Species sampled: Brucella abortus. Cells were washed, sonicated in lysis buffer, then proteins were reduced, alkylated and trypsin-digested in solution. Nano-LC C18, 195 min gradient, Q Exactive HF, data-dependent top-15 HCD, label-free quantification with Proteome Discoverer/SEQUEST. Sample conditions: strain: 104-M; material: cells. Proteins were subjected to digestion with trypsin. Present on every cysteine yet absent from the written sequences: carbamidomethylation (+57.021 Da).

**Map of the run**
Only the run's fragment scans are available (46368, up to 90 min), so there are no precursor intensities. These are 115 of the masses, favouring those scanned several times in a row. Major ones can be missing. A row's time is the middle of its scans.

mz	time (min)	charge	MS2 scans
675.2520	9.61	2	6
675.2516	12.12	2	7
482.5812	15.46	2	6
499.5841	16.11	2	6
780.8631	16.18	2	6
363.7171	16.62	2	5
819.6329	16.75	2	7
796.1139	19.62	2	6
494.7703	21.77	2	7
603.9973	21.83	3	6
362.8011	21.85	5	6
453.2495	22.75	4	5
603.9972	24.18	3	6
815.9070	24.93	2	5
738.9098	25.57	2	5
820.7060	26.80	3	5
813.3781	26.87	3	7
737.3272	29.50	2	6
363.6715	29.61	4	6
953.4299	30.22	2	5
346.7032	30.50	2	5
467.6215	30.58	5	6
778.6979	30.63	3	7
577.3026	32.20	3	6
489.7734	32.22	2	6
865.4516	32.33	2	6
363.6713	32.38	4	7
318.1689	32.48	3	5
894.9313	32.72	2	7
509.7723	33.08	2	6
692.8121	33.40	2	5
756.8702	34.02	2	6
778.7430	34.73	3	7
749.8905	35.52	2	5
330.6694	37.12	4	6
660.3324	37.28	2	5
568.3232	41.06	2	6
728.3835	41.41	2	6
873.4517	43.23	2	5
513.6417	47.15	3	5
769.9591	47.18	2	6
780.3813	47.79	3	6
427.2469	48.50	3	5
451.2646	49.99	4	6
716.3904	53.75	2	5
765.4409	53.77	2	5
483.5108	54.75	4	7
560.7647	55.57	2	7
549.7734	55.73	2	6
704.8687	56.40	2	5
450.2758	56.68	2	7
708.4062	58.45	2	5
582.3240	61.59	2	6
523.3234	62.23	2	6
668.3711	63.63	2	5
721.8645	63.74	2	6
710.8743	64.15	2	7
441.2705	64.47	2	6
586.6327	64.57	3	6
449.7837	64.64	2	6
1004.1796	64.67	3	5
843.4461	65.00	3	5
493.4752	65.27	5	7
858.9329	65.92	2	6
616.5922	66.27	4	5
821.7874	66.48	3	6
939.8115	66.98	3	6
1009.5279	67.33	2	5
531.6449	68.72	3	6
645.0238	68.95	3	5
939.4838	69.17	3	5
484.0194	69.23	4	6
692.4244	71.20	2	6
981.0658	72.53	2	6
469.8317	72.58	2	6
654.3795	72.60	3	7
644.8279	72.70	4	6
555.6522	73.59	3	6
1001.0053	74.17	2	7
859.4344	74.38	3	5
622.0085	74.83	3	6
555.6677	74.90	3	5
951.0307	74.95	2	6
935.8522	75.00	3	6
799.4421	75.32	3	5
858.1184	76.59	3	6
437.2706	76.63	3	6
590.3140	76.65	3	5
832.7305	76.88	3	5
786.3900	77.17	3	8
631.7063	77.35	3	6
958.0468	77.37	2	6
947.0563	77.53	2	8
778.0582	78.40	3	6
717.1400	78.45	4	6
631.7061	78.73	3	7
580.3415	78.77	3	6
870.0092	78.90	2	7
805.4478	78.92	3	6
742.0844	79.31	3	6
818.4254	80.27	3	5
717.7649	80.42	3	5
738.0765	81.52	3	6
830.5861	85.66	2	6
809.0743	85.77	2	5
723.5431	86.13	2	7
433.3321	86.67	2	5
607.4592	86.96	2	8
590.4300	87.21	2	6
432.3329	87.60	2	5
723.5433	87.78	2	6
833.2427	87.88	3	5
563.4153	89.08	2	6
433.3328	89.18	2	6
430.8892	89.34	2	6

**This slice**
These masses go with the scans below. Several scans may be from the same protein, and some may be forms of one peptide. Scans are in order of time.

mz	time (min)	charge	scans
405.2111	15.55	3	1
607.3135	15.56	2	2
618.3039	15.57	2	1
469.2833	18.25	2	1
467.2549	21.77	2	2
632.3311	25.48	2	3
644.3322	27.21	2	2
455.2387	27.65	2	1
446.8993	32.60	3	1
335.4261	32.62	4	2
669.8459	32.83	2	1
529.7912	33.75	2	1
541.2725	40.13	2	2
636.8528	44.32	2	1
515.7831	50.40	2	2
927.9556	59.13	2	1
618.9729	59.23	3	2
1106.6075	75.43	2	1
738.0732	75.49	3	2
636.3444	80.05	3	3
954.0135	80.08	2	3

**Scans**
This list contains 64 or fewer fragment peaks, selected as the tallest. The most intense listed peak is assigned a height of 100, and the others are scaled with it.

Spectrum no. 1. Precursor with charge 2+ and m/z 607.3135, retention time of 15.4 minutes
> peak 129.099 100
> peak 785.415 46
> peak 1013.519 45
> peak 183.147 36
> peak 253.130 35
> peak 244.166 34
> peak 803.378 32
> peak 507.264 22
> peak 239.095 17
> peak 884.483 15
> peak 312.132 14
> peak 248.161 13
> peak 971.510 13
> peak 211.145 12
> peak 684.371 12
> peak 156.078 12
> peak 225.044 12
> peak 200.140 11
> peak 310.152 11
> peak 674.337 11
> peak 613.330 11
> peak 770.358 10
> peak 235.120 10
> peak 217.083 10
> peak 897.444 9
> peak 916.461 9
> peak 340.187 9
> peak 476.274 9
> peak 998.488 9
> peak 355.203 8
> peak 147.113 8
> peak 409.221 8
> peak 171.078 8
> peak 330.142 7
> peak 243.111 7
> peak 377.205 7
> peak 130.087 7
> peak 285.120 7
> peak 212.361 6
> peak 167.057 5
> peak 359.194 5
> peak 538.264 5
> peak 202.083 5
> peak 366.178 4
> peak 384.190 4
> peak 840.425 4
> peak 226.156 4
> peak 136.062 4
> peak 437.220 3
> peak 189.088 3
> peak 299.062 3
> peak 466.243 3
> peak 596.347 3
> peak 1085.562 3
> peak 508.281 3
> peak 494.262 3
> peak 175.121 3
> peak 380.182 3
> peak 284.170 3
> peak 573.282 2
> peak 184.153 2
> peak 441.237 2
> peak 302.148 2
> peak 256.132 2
Candidate peptides:
1. GANSVTAHVETK (confident, 99%)
From: Dihydrolipoyl dehydrogenase (lpdA-1, Q57D13)
Peaks accounted for: [(130.087, "y1-NH3"), (147.113, "y1"), (243.111, "b3"), (248.161, "y2"), (302.148, "a4"), (310.152, "internal TAH"), (312.132, "b4-H2O"), (330.142, "b4"), (359.194, "y3-H2O"), (366.178, "internal HVE"), (377.205, "y3"), (409.221, "internal VTAH"), (476.274, "y4"), (613.330, "y5"), (684.371, "y6"), (785.415, "y7"), (884.483, "y8"), (971.510, "y9"), (1085.562, "y10")]

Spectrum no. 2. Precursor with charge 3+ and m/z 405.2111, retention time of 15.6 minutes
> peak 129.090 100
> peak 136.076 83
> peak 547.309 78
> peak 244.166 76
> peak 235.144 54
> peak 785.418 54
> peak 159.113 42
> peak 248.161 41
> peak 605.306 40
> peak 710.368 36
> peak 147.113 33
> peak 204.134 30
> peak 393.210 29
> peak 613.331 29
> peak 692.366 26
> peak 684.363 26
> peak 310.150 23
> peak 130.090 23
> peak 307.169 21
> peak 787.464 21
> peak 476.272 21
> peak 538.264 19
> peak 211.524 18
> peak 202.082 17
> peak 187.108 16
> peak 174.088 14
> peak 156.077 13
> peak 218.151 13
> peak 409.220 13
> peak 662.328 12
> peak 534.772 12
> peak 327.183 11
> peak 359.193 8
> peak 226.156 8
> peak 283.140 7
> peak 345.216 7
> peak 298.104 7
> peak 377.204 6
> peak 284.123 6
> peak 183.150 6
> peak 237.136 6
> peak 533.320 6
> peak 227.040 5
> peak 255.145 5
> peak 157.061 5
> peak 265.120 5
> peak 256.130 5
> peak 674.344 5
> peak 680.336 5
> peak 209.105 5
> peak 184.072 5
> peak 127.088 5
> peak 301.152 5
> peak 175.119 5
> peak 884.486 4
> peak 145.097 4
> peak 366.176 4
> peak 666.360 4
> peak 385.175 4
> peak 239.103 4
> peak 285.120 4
The same neutral mass as scan 1, at another charge and at about the same time. Recurring here: scan 1's y1, y2, y3, y4, y5, y6, y7 and y8.
Candidate peptides:
1. GANSVTAHVETK (confident, 99%)
From: Dihydrolipoyl dehydrogenase (lpdA-1, Q57D13)
Peaks accounted for: [(147.113, "y1"), (248.161, "y2"), (283.140, "internal NSV-H2O"), (301.152, "internal NSV"), (307.169, "y5²⁺"), (310.150, "internal TAH"), (359.193, "y3-H2O"), (366.176, "internal HVE"), (377.204, "y3"), (393.210, "y7²⁺"), (409.220, "internal VTAH"), (476.272, "y4"), (534.772, "y10-NH3²⁺"), (613.331, "y5"), (666.360, "y6-H2O"), (684.363, "y6"), (785.418, "y7"), (884.486, "y8")]

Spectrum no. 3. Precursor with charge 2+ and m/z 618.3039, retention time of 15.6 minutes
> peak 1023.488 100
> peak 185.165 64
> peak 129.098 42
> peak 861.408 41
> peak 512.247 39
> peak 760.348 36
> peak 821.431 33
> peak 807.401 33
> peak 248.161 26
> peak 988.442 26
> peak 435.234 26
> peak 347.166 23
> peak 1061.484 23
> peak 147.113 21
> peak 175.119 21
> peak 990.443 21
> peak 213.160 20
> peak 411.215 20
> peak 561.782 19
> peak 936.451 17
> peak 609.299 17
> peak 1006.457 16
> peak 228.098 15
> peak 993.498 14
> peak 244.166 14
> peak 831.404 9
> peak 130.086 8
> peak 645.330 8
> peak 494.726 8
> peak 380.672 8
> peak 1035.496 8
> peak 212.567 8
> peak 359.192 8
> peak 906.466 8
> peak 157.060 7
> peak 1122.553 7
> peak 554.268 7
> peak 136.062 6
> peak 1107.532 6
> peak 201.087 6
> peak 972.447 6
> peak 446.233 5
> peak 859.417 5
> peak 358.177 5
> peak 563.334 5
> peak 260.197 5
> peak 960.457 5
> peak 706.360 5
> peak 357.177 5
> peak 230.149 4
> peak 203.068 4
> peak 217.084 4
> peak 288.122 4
Candidate peptides: no peptide assigned

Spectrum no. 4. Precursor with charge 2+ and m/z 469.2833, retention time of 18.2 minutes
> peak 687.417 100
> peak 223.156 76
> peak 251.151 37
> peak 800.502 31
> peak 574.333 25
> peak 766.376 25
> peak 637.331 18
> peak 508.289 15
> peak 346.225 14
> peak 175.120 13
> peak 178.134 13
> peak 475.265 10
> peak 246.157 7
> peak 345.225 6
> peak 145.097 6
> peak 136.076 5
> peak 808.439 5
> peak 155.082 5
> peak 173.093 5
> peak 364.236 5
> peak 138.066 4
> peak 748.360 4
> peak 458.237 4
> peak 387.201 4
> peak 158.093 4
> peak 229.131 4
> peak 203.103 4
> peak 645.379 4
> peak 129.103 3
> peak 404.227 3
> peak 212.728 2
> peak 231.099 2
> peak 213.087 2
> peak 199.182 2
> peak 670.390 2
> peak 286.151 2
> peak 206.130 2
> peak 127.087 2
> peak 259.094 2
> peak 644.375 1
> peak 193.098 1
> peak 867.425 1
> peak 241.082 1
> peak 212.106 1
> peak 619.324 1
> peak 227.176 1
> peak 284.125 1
Candidate peptides:
1. HIIVATGAR (confident, 99%)
From: Dihydrolipoyl dehydrogenase (lpdA-1, Q57D13)
Peaks accounted for: [(145.097, "internal AT-CO"), (155.082, "internal AT-H2O"), (158.093, "y1-NH3"), (173.093, "internal AT"), (175.120, "y1"), (199.182, "internal II-CO"), (223.156, "a2"), (227.176, "internal II"), (229.131, "y2-NH3"), (246.157, "y2"), (251.151, "b2"), (286.151, "y3-NH3"), (346.225, "b3-H2O"), (364.236, "b3"), (387.201, "y4-NH3"), (404.227, "y4"), (458.237, "y5-NH3"), (475.265, "y5"), (574.333, "y6"), (670.390, "y7-NH3"), (687.417, "y7"), (800.502, "y8")]

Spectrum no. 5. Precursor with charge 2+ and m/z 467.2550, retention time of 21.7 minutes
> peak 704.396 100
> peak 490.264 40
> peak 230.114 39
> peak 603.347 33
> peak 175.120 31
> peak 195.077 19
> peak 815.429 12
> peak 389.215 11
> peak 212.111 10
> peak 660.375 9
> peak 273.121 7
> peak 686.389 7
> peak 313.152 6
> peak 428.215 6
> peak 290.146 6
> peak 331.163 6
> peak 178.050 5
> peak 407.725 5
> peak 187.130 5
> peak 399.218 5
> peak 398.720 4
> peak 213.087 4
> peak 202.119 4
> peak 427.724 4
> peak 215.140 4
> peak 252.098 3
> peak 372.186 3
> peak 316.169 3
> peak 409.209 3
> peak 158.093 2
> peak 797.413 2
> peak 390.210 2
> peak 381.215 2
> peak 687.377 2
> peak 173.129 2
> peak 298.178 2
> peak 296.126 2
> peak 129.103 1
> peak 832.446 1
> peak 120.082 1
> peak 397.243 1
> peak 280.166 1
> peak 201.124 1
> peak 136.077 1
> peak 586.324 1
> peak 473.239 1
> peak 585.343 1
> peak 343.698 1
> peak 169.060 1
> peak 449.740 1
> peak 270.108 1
Candidate peptides:
1. TQTLTVDR (confident, 99%)
From: Dihydrolipoyl dehydrogenase (lpdA-1, Q57D13)
Peaks accounted for: [(158.093, "y1-NH3"), (173.129, "internal TV-CO"), (175.120, "y1"), (201.124, "internal TV"), (202.119, "a2"), (213.087, "b2-NH3"), (215.140, "internal TL"), (230.114, "b2"), (273.121, "y2-NH3"), (290.146, "y2"), (313.152, "b3-H2O"), (331.163, "b3"), (343.698, "y6-H2O²⁺"), (372.186, "y3-NH3"), (389.215, "y3"), (407.725, "y7-H2O²⁺"), (473.239, "y4-NH3"), (490.264, "y4"), (586.324, "y5-NH3"), (603.347, "y5"), (686.389, "y6-H2O"), (704.396, "y6"), (815.429, "y7-NH3")]

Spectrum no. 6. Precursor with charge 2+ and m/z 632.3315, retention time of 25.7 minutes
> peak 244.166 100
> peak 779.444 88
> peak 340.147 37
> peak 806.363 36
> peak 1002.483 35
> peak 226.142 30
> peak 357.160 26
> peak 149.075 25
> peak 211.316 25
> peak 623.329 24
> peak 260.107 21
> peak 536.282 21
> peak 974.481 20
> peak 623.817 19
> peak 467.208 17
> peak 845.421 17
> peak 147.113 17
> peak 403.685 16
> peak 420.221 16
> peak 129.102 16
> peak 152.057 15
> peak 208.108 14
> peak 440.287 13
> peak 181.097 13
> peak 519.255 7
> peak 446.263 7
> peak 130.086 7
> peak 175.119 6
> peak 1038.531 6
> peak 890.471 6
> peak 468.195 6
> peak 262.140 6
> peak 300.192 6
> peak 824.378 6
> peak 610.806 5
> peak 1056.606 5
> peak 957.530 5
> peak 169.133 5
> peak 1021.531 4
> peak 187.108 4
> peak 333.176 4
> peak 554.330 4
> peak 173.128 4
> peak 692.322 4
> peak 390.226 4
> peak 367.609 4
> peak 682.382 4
Candidate peptides:
1. QPMQPQNPVPK (confident, 99%)
From: Dihydrolipoyl dehydrogenase (lpdA-1, Q57D13)
Peaks accounted for: [(129.102, "y1-H2O"), (130.086, "y1-NH3"), (147.113, "y1"), (208.108, "b2-H2O"), (244.166, "y2"), (260.107, "internal MQ"), (357.160, "b3"), (390.226, "y7²⁺"), (440.287, "y4"), (467.208, "b4-H2O"), (468.195, "b4-NH3"), (536.282, "internal PQNPV"), (554.330, "y5"), (623.329, "prec-H2O²⁺"), (623.817, "prec-NH3²⁺"), (682.382, "y6"), (692.322, "b6-H2O"), (779.444, "y7"), (806.363, "b7-H2O"), (824.378, "b7"), (890.471, "y8-NH3"), (1002.483, "b9-H2O"), (1038.531, "y9")]

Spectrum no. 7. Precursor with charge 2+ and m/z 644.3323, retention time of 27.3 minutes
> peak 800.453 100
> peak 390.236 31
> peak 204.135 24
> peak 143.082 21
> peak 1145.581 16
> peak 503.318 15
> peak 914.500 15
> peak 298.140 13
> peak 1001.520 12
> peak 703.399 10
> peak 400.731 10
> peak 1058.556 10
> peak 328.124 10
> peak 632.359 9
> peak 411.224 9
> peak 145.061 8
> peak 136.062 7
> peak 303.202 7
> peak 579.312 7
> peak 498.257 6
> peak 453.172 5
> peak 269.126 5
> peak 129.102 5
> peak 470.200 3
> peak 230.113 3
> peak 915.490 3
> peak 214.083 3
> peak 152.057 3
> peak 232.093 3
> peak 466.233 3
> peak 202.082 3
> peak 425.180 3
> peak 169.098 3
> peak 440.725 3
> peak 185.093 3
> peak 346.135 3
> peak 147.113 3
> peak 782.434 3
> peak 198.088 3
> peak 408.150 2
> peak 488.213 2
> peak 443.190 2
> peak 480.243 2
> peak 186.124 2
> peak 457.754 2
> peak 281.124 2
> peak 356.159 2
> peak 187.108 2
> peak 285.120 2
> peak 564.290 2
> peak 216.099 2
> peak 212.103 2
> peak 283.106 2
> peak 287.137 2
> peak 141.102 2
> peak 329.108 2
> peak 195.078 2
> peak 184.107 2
Candidate peptides:
1. AASGSNPAEISVGK (confident, 99%)
From: Dihydrolipoyl dehydrogenase (lpdA-1, Q57D13)
Peaks accounted for: [(129.102, "y1-H2O"), (141.102, "internal PA-CO"), (143.082, "b2"), (145.061, "internal SG"), (147.113, "y1"), (169.098, "internal PA"), (186.124, "y2-H2O"), (187.108, "y2-NH3"), (198.088, "internal ASG-H2O"), (202.082, "internal SN"), (204.135, "y2"), (212.103, "b3-H2O"), (214.083, "internal SGS-H2O"), (216.099, "internal ASG"), (230.113, "b3"), (232.093, "internal SGS"), (269.126, "b4-H2O"), (287.137, "b4"), (298.140, "internal PAE"), (303.202, "y3"), (346.135, "internal SGSN"), (356.159, "b5-H2O"), (390.236, "y4"), (400.731, "y8²⁺"), (411.224, "internal PAEI"), (457.754, "y9²⁺"), (470.200, "b6-H2O"), (488.213, "b6"), (498.257, "internal PAEIS"), (503.318, "y5"), (564.290, "y12-H2O²⁺"), (632.359, "y6"), (703.399, "y7"), (782.434, "y8-H2O"), (800.453, "y8"), (914.500, "y9"), (1001.520, "y10"), (1058.556, "y11"), (1145.581, "y12")]

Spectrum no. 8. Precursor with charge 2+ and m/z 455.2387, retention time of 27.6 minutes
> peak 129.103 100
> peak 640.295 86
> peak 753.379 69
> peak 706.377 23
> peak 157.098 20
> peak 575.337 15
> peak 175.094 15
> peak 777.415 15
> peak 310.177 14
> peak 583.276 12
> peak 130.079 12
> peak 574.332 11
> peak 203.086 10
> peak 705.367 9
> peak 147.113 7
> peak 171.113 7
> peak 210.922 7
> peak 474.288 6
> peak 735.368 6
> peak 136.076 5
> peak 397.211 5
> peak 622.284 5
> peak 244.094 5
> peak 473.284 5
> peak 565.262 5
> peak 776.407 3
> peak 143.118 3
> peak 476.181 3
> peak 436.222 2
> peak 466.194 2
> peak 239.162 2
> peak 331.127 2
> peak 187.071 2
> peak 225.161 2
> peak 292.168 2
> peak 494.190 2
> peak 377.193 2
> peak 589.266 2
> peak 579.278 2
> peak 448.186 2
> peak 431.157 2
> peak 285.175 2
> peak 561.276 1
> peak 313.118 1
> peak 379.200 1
Candidate peptides:
1. GVLGEGSYK (confident, 99%)
From: Dihydrolipoyl dehydrogenase (lpdA-1, Q57D13)
Peaks accounted for: [(129.103, "a2"), (136.076, "Y immonium"), (143.118, "internal LG-CO"), (147.113, "y1"), (157.098, "b2"), (171.113, "internal LG"), (187.071, "internal GE"), (244.094, "internal GEG"), (292.168, "y2-H2O"), (310.177, "y2"), (331.127, "internal GEGS"), (377.193, "y7²⁺"), (379.200, "y3-H2O"), (397.211, "y3"), (436.222, "y4-H2O"), (565.262, "y5-H2O"), (583.276, "y5"), (622.284, "y6-H2O"), (640.295, "y6"), (735.368, "y7-H2O"), (753.379, "y7")]

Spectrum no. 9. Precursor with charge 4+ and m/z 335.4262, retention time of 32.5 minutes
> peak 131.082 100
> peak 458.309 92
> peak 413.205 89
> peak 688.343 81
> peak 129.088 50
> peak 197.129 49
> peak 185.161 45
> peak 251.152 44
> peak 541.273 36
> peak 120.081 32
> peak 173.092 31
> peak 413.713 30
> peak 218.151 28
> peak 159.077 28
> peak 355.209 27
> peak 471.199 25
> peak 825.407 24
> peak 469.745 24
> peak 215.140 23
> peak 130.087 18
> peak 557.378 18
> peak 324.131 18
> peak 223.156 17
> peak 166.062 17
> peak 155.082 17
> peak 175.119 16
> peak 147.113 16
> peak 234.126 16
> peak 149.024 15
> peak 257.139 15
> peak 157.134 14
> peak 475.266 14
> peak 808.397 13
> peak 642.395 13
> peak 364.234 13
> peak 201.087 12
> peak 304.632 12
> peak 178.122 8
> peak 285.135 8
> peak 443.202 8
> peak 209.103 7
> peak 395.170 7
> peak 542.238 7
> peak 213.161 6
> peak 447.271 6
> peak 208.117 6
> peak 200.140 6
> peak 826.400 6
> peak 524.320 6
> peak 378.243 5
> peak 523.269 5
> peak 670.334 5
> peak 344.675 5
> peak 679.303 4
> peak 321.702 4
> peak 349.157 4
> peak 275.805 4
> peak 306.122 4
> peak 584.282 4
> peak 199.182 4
Candidate peptides:
1. SAEILHFGEHAK (confident, 99%)
From: Dihydrolipoyl dehydrogenase (lpdA-1, Q57D13)
Peaks accounted for: [(120.081, "F immonium"), (130.087, "y1-NH3"), (131.082, "a2"), (147.113, "y1"), (159.077, "b2"), (173.092, "internal AE-CO"), (200.140, "y2-H2O"), (201.087, "internal AE"), (209.103, "internal HA"), (218.151, "y2"), (223.156, "internal LH-CO"), (251.152, "internal LH"), (257.139, "internal HF-CO"), (275.805, "y7³⁺"), (285.135, "internal HF"), (306.122, "internal GEH-H2O"), (324.131, "internal GEH"), (344.675, "y6²⁺"), (355.209, "y3"), (364.234, "internal ILH"), (395.170, "internal GEHA"), (413.205, "y7²⁺"), (469.745, "y8²⁺"), (471.199, "internal HFGE"), (541.273, "y5"), (670.334, "y6-H2O"), (688.343, "y6"), (825.407, "y7")]

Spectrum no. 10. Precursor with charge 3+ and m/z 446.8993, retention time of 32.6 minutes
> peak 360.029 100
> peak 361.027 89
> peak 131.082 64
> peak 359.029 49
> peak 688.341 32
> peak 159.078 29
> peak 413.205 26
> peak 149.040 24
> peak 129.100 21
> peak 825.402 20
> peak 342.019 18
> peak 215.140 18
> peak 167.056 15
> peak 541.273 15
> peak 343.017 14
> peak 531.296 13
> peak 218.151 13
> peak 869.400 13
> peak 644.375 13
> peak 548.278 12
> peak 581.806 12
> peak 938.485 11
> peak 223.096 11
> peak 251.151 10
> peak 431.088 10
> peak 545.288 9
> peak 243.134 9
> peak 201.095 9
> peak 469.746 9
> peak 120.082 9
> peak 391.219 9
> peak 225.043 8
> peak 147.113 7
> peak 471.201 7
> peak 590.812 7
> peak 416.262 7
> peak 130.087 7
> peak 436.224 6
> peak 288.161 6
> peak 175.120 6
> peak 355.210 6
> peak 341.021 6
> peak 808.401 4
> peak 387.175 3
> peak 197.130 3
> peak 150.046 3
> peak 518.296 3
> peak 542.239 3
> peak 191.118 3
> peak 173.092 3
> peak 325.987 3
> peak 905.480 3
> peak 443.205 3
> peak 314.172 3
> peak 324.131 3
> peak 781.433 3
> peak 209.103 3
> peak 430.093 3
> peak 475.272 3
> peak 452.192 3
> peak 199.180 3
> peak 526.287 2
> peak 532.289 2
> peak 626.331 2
The same neutral mass as scan 9, in a different charge state and at about the same time. The peaks in common include scan 9's y1, y2, y3, y5, y6, y7, y7²⁺ and y8²⁺.
Candidate peptides:
1. SAEILHFGEHAK (confident, 99%)
From: Dihydrolipoyl dehydrogenase (lpdA-1, Q57D13)
Peaks accounted for: [(120.082, "F immonium"), (130.087, "y1-NH3"), (131.082, "a2"), (147.113, "y1"), (159.078, "b2"), (218.151, "y2"), (314.172, "internal AEI"), (324.131, "internal GEH"), (355.210, "y3"), (413.205, "y7²⁺"), (469.746, "y8²⁺"), (471.201, "internal HFGE"), (526.287, "y9²⁺"), (541.273, "y5"), (581.806, "y10-H2O²⁺"), (590.812, "y10²⁺"), (626.331, "y11²⁺"), (688.341, "y6"), (825.402, "y7"), (938.485, "y8")]

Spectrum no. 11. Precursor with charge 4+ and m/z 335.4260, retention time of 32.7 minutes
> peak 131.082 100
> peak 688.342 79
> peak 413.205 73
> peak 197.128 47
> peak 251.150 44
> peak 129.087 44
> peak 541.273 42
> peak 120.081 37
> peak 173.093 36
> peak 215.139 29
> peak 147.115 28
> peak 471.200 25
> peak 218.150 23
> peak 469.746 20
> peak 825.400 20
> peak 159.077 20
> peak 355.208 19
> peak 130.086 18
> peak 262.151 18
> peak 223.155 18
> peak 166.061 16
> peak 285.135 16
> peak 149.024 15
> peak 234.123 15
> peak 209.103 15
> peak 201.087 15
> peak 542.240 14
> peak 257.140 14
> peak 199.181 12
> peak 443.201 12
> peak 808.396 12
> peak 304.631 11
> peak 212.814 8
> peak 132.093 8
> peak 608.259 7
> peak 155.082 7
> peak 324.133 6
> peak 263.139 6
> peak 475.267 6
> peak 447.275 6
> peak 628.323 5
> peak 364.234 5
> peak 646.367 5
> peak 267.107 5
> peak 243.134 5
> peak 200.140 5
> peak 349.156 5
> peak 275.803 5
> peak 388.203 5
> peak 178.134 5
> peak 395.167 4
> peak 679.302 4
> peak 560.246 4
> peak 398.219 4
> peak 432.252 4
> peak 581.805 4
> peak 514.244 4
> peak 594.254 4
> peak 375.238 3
Same precursor as scan 9 and at about the same time. Recurring here: scan 9's y2, y3, y5, y6, y7, y7²⁺, y7³⁺ and y8²⁺.
Candidate peptides:
1. SAEILHFGEHAK (confident, 99%)
From: Dihydrolipoyl dehydrogenase (lpdA-1, Q57D13)
Peaks accounted for: [(120.081, "F immonium"), (130.086, "y1-NH3"), (131.082, "a2"), (147.115, "y1"), (159.077, "b2"), (173.093, "internal AE-CO"), (200.140, "y2-H2O"), (201.087, "internal AE"), (209.103, "internal HA"), (215.139, "internal EI-CO"), (218.150, "y2"), (223.155, "internal LH-CO"), (243.134, "internal EI"), (251.150, "internal LH"), (257.140, "internal HF-CO"), (267.107, "internal EH"), (275.803, "y7³⁺"), (285.135, "internal HF"), (324.133, "internal GEH"), (355.208, "y3"), (364.234, "internal ILH"), (395.167, "internal GEHA"), (398.219, "internal LHF"), (413.205, "y7²⁺"), (469.746, "y8²⁺"), (471.200, "internal HFGE"), (541.273, "y5"), (581.805, "y10-H2O²⁺"), (688.342, "y6"), (825.400, "y7")]

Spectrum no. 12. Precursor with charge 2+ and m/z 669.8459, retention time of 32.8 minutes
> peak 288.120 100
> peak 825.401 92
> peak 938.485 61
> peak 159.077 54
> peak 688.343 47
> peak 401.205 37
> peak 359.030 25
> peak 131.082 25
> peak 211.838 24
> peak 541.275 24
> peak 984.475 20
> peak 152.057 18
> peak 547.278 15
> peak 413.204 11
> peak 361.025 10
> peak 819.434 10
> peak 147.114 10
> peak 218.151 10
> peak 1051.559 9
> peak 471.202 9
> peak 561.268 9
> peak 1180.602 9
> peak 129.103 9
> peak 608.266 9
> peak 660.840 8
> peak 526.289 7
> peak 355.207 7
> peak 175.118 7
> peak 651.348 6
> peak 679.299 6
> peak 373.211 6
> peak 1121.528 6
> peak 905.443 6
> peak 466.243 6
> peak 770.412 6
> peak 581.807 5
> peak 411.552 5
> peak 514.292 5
Same neutral mass as scan 10, at another charge and at about the same time. The peaks in common include scan 10's y2, y3, y5, y6, y7, y7²⁺, y8 and y9²⁺.
Candidate peptides:
1. SAEILHFGEHAK (confident, 99%)
From: Dihydrolipoyl dehydrogenase (lpdA-1, Q57D13)
Peaks accounted for: [(129.103, "y1-H2O"), (131.082, "a2"), (147.114, "y1"), (159.077, "b2"), (218.151, "y2"), (288.120, "b3"), (355.207, "y3"), (373.211, "a4"), (401.205, "b4"), (413.204, "y7²⁺"), (466.243, "y4-H2O"), (471.202, "internal HFGE"), (514.292, "b5"), (526.289, "y9²⁺"), (541.275, "y5"), (561.268, "b10²⁺"), (581.807, "y10-H2O²⁺"), (651.348, "b6"), (660.840, "prec-H2O²⁺"), (688.343, "y6"), (825.401, "y7"), (938.485, "y8"), (984.475, "b9"), (1051.559, "y9"), (1121.528, "b10"), (1180.602, "y10")]

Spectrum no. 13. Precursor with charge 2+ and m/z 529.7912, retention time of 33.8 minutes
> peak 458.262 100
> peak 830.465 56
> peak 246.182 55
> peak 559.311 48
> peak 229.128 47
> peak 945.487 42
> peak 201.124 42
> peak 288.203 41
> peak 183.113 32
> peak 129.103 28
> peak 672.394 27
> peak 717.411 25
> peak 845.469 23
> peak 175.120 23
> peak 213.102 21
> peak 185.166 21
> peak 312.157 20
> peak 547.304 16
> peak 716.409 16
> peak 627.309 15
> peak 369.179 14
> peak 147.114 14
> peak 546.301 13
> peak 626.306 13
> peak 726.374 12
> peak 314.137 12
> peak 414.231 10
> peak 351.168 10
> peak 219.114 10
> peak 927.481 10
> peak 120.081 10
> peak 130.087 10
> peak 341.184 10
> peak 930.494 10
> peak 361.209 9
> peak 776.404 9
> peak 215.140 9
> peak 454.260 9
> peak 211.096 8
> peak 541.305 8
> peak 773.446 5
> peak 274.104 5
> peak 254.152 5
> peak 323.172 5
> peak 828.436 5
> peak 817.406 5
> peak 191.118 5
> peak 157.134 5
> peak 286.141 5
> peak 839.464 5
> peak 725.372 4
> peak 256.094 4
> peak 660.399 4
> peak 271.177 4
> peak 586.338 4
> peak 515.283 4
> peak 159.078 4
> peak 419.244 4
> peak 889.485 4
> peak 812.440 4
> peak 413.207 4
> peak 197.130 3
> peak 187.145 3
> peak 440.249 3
Candidate peptides:
1. LDGTITPDVK (confident, 99%)
From: Dihydrolipoyl dehydrogenase (lpdA-1, Q57D13)
Peaks accounted for: [(129.103, "y1-H2O"), (130.087, "y1-NH3"), (147.114, "y1"), (159.078, "internal GT"), (187.145, "internal TI-CO"), (197.130, "internal TI-H2O"), (201.124, "a2"), (215.140, "internal TI"), (246.182, "y2"), (256.094, "internal DGT-H2O"), (274.104, "internal DGT"), (286.141, "b3"), (312.157, "internal PDV"), (314.137, "internal TPD"), (361.209, "y3"), (369.179, "b4-H2O"), (413.207, "internal TPDV"), (440.249, "y4-H2O"), (458.262, "y4"), (541.305, "y5-H2O"), (559.311, "y5"), (672.394, "y6"), (773.446, "y7"), (830.465, "y8"), (927.481, "y9-H2O"), (945.487, "y9")]

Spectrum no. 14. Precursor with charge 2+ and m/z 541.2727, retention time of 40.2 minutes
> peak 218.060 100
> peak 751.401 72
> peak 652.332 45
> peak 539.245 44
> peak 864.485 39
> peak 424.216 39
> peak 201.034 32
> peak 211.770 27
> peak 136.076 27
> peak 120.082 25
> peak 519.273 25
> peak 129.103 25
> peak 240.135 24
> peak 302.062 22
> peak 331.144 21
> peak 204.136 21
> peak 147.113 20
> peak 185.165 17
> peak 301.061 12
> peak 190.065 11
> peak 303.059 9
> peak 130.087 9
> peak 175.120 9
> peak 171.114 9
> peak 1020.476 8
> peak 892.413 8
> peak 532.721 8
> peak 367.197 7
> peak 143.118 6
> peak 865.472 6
Candidate peptides:
1. GCIVIDGYGK (confident, 99%)
From: Dihydrolipoyl dehydrogenase (lpdA-1, Q57D13)
Peaks accounted for: [(129.103, "y1-H2O"), (130.087, "y1-NH3"), (136.076, "Y immonium"), (147.113, "y1"), (190.065, "a2"), (204.136, "y2"), (218.060, "b2"), (331.144, "b3"), (367.197, "y3"), (424.216, "y4"), (539.245, "y5"), (652.332, "y6"), (751.401, "y7"), (864.485, "y8")]

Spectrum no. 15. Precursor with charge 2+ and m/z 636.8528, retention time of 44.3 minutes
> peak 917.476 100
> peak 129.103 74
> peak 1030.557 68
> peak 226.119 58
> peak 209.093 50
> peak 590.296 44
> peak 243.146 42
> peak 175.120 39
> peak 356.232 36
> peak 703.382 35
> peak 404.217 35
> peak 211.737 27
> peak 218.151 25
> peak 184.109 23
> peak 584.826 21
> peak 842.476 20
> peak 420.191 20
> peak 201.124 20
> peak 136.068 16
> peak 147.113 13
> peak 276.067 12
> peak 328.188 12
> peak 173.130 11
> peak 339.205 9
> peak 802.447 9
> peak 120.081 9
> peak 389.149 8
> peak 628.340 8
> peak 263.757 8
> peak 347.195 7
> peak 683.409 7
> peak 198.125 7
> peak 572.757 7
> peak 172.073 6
Candidate peptides:
1. NKIDVIWGEAK (confident, 99%)
From: Dihydrolipoyl dehydrogenase (lpdA-1, Q57D13)
Peaks accounted for: [(129.103, "y1-H2O"), (147.113, "y1"), (201.124, "y2-NH3"), (218.151, "y2"), (226.119, "b2-NH3"), (243.146, "b2"), (328.188, "internal IDV"), (339.205, "b3-NH3"), (347.195, "y3"), (356.232, "b3"), (404.217, "y4"), (590.296, "y5"), (628.340, "prec-NH3²⁺"), (683.409, "b6"), (703.382, "y6"), (802.447, "y7"), (917.476, "y8"), (1030.557, "y9")]

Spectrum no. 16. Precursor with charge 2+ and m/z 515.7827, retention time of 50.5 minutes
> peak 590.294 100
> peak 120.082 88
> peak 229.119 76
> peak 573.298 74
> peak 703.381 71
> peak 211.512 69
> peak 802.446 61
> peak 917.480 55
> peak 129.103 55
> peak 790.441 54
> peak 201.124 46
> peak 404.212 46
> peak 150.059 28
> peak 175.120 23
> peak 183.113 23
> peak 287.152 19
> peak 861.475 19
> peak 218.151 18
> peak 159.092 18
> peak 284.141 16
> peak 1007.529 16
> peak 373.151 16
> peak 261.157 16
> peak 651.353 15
Against scan 15, this peptide measures about 242.14 Da lighter. Recurring here: scan 15's y2, y4, y5, y6, y7 and y8.
Candidate peptides:
1. IDVIWGEAK (confident, 99%)
From: Dihydrolipoyl dehydrogenase (lpdA-1, Q57D13)
Peaks accounted for: [(129.103, "y1-H2O"), (159.092, "W immonium"), (201.124, "a2"), (218.151, "y2"), (229.119, "b2"), (373.151, "internal WGE"), (404.212, "y4"), (590.294, "y5"), (703.381, "y6"), (802.446, "y7"), (917.480, "y8")]

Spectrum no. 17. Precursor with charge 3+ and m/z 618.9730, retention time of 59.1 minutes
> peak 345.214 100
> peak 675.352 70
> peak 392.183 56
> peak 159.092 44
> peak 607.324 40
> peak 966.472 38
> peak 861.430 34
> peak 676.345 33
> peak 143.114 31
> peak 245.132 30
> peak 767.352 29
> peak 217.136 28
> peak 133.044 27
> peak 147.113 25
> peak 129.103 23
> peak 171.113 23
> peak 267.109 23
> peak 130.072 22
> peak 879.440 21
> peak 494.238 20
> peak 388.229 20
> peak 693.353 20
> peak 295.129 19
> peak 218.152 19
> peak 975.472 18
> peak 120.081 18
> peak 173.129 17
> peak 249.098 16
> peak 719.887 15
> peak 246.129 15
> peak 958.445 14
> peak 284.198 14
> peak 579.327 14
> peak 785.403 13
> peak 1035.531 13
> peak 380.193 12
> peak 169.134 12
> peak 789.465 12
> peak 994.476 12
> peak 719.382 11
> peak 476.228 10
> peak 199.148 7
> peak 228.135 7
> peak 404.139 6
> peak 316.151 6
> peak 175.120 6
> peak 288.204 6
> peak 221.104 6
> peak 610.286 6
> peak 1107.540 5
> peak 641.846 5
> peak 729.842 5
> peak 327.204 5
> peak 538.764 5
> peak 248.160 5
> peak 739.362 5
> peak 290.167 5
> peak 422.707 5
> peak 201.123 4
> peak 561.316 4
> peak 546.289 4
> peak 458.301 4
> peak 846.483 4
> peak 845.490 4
Candidate peptides:
1. EHLGGICLNWGCIPTK (confident, 99%)
From: Dihydrolipoyl dehydrogenase (lpdA-1, Q57D13)
Peaks accounted for: [(129.103, "y1-H2O"), (133.044, "C(cam) immonium"), (147.113, "y1"), (159.092, "W immonium"), (171.113, "internal LG"), (228.135, "internal LN"), (248.160, "y2"), (249.098, "b2-H2O"), (267.109, "b2"), (327.204, "y3-H2O"), (345.214, "y3"), (380.193, "b3"), (404.139, "internal WGC"), (422.707, "y7-NH3²⁺"), (458.301, "y4"), (476.228, "b5-H2O"), (494.238, "b5"), (579.327, "a6"), (607.324, "b6"), (610.286, "b11-H2O²⁺"), (675.352, "y6"), (729.842, "y13-NH3²⁺"), (739.362, "a7"), (767.352, "b7"), (861.430, "y7"), (958.445, "y8-NH3"), (975.472, "y8"), (994.476, "b9")]

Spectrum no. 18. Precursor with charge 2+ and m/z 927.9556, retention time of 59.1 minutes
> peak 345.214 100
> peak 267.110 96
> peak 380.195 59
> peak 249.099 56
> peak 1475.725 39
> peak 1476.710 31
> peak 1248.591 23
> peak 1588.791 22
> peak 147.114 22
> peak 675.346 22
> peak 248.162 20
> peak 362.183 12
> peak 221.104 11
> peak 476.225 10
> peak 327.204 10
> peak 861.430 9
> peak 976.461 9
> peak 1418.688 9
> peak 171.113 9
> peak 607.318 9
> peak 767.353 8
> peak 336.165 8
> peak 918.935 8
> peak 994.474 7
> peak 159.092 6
The same neutral mass as scan 17, in a different charge state and at about the same time. Shared peaks include scan 17's b6, b7, b9, y1, y2, y3, y6 and y7.
Candidate peptides:
1. EHLGGICLNWGCIPTK (confident, 99%)
From: Dihydrolipoyl dehydrogenase (lpdA-1, Q57D13)
Peaks accounted for: [(147.114, "y1"), (159.092, "W immonium"), (171.113, "internal LG"), (248.162, "y2"), (249.099, "b2-H2O"), (267.110, "b2"), (327.204, "y3-H2O"), (345.214, "y3"), (362.183, "b3-H2O"), (380.195, "b3"), (476.225, "b5-H2O"), (607.318, "b6"), (675.346, "y6"), (767.353, "b7"), (861.430, "y7"), (918.935, "prec-H2O²⁺"), (976.461, "b9-H2O"), (994.474, "b9"), (1248.591, "y10"), (1418.688, "y12"), (1475.725, "y13"), (1588.791, "y14")]

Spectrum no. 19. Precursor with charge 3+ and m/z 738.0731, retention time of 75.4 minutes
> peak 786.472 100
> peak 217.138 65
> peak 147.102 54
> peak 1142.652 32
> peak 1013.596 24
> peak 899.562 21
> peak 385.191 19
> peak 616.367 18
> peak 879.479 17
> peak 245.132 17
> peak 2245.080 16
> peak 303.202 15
Candidate peptides:
1. MISAVGVQGNIENLGLEALGVK (fairly confident, 90%)
From: Dihydrolipoyl dehydrogenase (lpdA-1, Q57D13)
Peaks accounted for: [(217.138, "a2"), (245.132, "b2"), (303.202, "y3"), (385.191, "b4-H2O"), (616.367, "y6"), (786.472, "y8"), (899.562, "y9"), (1013.596, "y10"), (1142.652, "y11")]

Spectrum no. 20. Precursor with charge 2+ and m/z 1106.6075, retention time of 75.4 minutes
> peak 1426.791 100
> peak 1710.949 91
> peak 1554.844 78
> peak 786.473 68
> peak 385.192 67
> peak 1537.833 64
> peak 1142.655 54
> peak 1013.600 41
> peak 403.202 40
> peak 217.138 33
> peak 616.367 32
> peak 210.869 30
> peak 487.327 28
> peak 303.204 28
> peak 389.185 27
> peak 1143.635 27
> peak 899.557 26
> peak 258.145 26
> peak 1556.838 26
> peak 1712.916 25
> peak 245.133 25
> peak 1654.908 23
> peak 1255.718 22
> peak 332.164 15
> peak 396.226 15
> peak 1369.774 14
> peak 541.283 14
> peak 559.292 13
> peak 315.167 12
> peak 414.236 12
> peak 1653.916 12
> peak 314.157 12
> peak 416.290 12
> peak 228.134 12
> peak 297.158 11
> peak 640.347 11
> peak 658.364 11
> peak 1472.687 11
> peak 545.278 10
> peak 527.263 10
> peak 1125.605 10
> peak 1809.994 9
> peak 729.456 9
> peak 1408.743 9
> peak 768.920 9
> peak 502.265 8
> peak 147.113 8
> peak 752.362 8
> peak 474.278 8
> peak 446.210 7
The same neutral mass as scan 19, at another charge and at about the same time. Shared peaks include that scan's b2, y3, y6, y8, y9, y10 and y11.
Candidate peptides:
1. MISAVGVQGNIENLGLEALGVK (confident, 99%)
From: Dihydrolipoyl dehydrogenase (lpdA-1, Q57D13)
Peaks accounted for: [(147.113, "y1"), (217.138, "a2"), (228.134, "internal VQ"), (245.133, "b2"), (258.145, "internal SAV"), (303.204, "y3"), (314.157, "b3-H2O"), (315.167, "internal SAVG"), (332.164, "b3"), (385.192, "b4-H2O"), (403.202, "b4"), (416.290, "y4"), (474.278, "a5"), (487.327, "y5"), (502.265, "b5"), (541.283, "b6-H2O"), (559.292, "b6"), (616.367, "y6"), (640.347, "b7-H2O"), (658.364, "b7"), (729.456, "y7"), (768.920, "y15-H2O²⁺"), (786.473, "y8"), (899.557, "y9"), (1013.600, "y10"), (1125.605, "y11-NH3"), (1142.655, "y11"), (1255.718, "y12"), (1369.774, "y13"), (1408.743, "b14-H2O"), (1426.791, "y14"), (1537.833, "y15-NH3"), (1554.844, "y15"), (1653.916, "y16"), (1654.908, "y16 M+1"), (1710.949, "y17"), (1809.994, "y18")]

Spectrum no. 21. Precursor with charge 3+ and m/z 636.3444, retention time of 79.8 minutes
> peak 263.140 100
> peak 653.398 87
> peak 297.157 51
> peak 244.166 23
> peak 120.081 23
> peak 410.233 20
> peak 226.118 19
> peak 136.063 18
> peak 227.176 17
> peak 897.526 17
Candidate peptides:
1. LIWTYFEAMVPQALPK (tentative, 60%)
2. something unlisted (tentative, 40%)
From: Dihydrolipoyl dehydrogenase (lpdA-1, Q57D13), if the peptide is right
Peaks accounted for: [(120.081, "F immonium"), (226.118, "internal PQ"), (227.176, "b2"), (244.166, "y2"), (297.157, "internal PQA"), (653.398, "y6")]

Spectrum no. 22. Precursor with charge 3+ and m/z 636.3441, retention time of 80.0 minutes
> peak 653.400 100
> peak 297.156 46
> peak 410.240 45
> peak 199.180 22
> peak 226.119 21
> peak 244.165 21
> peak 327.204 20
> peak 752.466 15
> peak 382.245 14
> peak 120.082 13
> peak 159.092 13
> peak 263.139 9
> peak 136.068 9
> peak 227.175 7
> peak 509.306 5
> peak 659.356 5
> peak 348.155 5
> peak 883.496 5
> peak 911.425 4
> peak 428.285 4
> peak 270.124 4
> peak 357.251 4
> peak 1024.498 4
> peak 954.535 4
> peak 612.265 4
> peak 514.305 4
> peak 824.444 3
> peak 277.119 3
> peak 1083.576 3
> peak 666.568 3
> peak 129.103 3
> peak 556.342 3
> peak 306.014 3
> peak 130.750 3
Candidate peptides:
1. LIWTYFEAMVPQALPK (confident, 99%)
From: Dihydrolipoyl dehydrogenase (lpdA-1, Q57D13)
Peaks accounted for: [(120.082, "F immonium"), (129.103, "y1-H2O"), (159.092, "W immonium"), (199.180, "a2"), (226.119, "internal PQ"), (227.175, "b2"), (244.165, "y2"), (277.119, "internal FE"), (297.156, "internal PQA"), (327.204, "y6²⁺"), (348.155, "internal FEA"), (357.251, "y3"), (410.240, "internal PQAL"), (428.285, "y4"), (514.305, "b4"), (556.342, "y5"), (653.400, "y6"), (659.356, "b5-H2O"), (752.466, "y7"), (824.444, "b6"), (883.496, "y8"), (954.535, "y9"), (1024.498, "b8"), (1083.576, "y10")]

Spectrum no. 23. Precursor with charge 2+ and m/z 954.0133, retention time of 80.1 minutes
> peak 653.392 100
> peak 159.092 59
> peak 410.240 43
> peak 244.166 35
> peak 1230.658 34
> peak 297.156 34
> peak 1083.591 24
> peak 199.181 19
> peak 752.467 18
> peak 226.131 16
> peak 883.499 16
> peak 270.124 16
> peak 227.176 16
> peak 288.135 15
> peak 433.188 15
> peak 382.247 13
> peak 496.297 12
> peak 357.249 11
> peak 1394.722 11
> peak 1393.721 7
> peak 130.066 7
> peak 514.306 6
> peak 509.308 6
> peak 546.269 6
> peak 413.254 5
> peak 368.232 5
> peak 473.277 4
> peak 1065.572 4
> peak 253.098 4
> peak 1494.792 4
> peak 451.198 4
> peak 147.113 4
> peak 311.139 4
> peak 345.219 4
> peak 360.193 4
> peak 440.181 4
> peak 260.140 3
Same neutral mass as scan 22, in a different charge state and at about the same time. Recurring here: scan 22's b2, b4, y2, y3, y6, y7, y8 and y10.
Candidate peptides:
1. LIWTYFEAMVPQALPK (confident, 99%)
From: Dihydrolipoyl dehydrogenase (lpdA-1, Q57D13)
Peaks accounted for: [(147.113, "y1"), (159.092, "W immonium"), (199.181, "a2"), (227.176, "b2"), (244.166, "y2"), (260.140, "internal WT-CO"), (270.124, "internal WT-H2O"), (288.135, "internal WT"), (297.156, "internal PQA"), (311.139, "internal YF"), (357.249, "y3"), (410.240, "internal PQAL"), (413.254, "b3"), (433.188, "internal WTY-H2O"), (440.181, "internal YFE"), (451.198, "internal WTY"), (496.297, "b4-H2O"), (514.306, "b4"), (653.392, "y6"), (752.467, "y7"), (883.499, "y8"), (1065.572, "y10-H2O"), (1083.591, "y10"), (1230.658, "y11"), (1393.721, "y12"), (1394.722, "y12 M+1")]

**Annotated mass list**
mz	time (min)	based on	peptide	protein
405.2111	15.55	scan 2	GANSVTAHVETK	lpdA-1
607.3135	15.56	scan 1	GANSVTAHVETK	lpdA-1
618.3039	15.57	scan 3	no label	-
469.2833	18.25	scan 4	HIIVATGAR	lpdA-1
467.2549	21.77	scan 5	TQTLTVDR	lpdA-1
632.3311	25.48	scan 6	QPMQPQNPVPK	lpdA-1
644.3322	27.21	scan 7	AASGSNPAEISVGK	lpdA-1
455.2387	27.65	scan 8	GVLGEGSYK	lpdA-1
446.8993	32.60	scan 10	SAEILHFGEHAK	lpdA-1
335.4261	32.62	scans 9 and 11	SAEILHFGEHAK	lpdA-1
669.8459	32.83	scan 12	SAEILHFGEHAK	lpdA-1
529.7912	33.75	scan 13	LDGTITPDVK	lpdA-1
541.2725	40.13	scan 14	GCIVIDGYGK	lpdA-1
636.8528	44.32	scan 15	NKIDVIWGEAK	lpdA-1
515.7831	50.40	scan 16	IDVIWGEAK	lpdA-1
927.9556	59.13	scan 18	EHLGGICLNWGCIPTK	lpdA-1
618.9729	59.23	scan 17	EHLGGICLNWGCIPTK	lpdA-1
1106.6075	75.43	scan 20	MISAVGVQGNIENLGLEALGVK	lpdA-1
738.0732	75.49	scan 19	MISAVGVQGNIENLGLEALGVK	lpdA-1
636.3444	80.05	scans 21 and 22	LIWTYFEAMVPQALPK	lpdA-1
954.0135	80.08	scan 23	LIWTYFEAMVPQALPK	lpdA-1

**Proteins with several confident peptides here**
- Scans 1, 2, 4, 5, 6, 7, 8, 9, 10, 11, 12, 13, 14, 15, 16, 17, 18, 19, 20, 22 and 23: 14 peptides of Dihydrolipoyl dehydrogenase (lpdA-1, Q57D13). These scans cover residues 36-51, 56-67, 73-82, 106-116, 120-133, 137-156, 159-167, 180-195, 264-275, 279-308 and 312-321 of its 487 residues. Scan 21 may belong here too.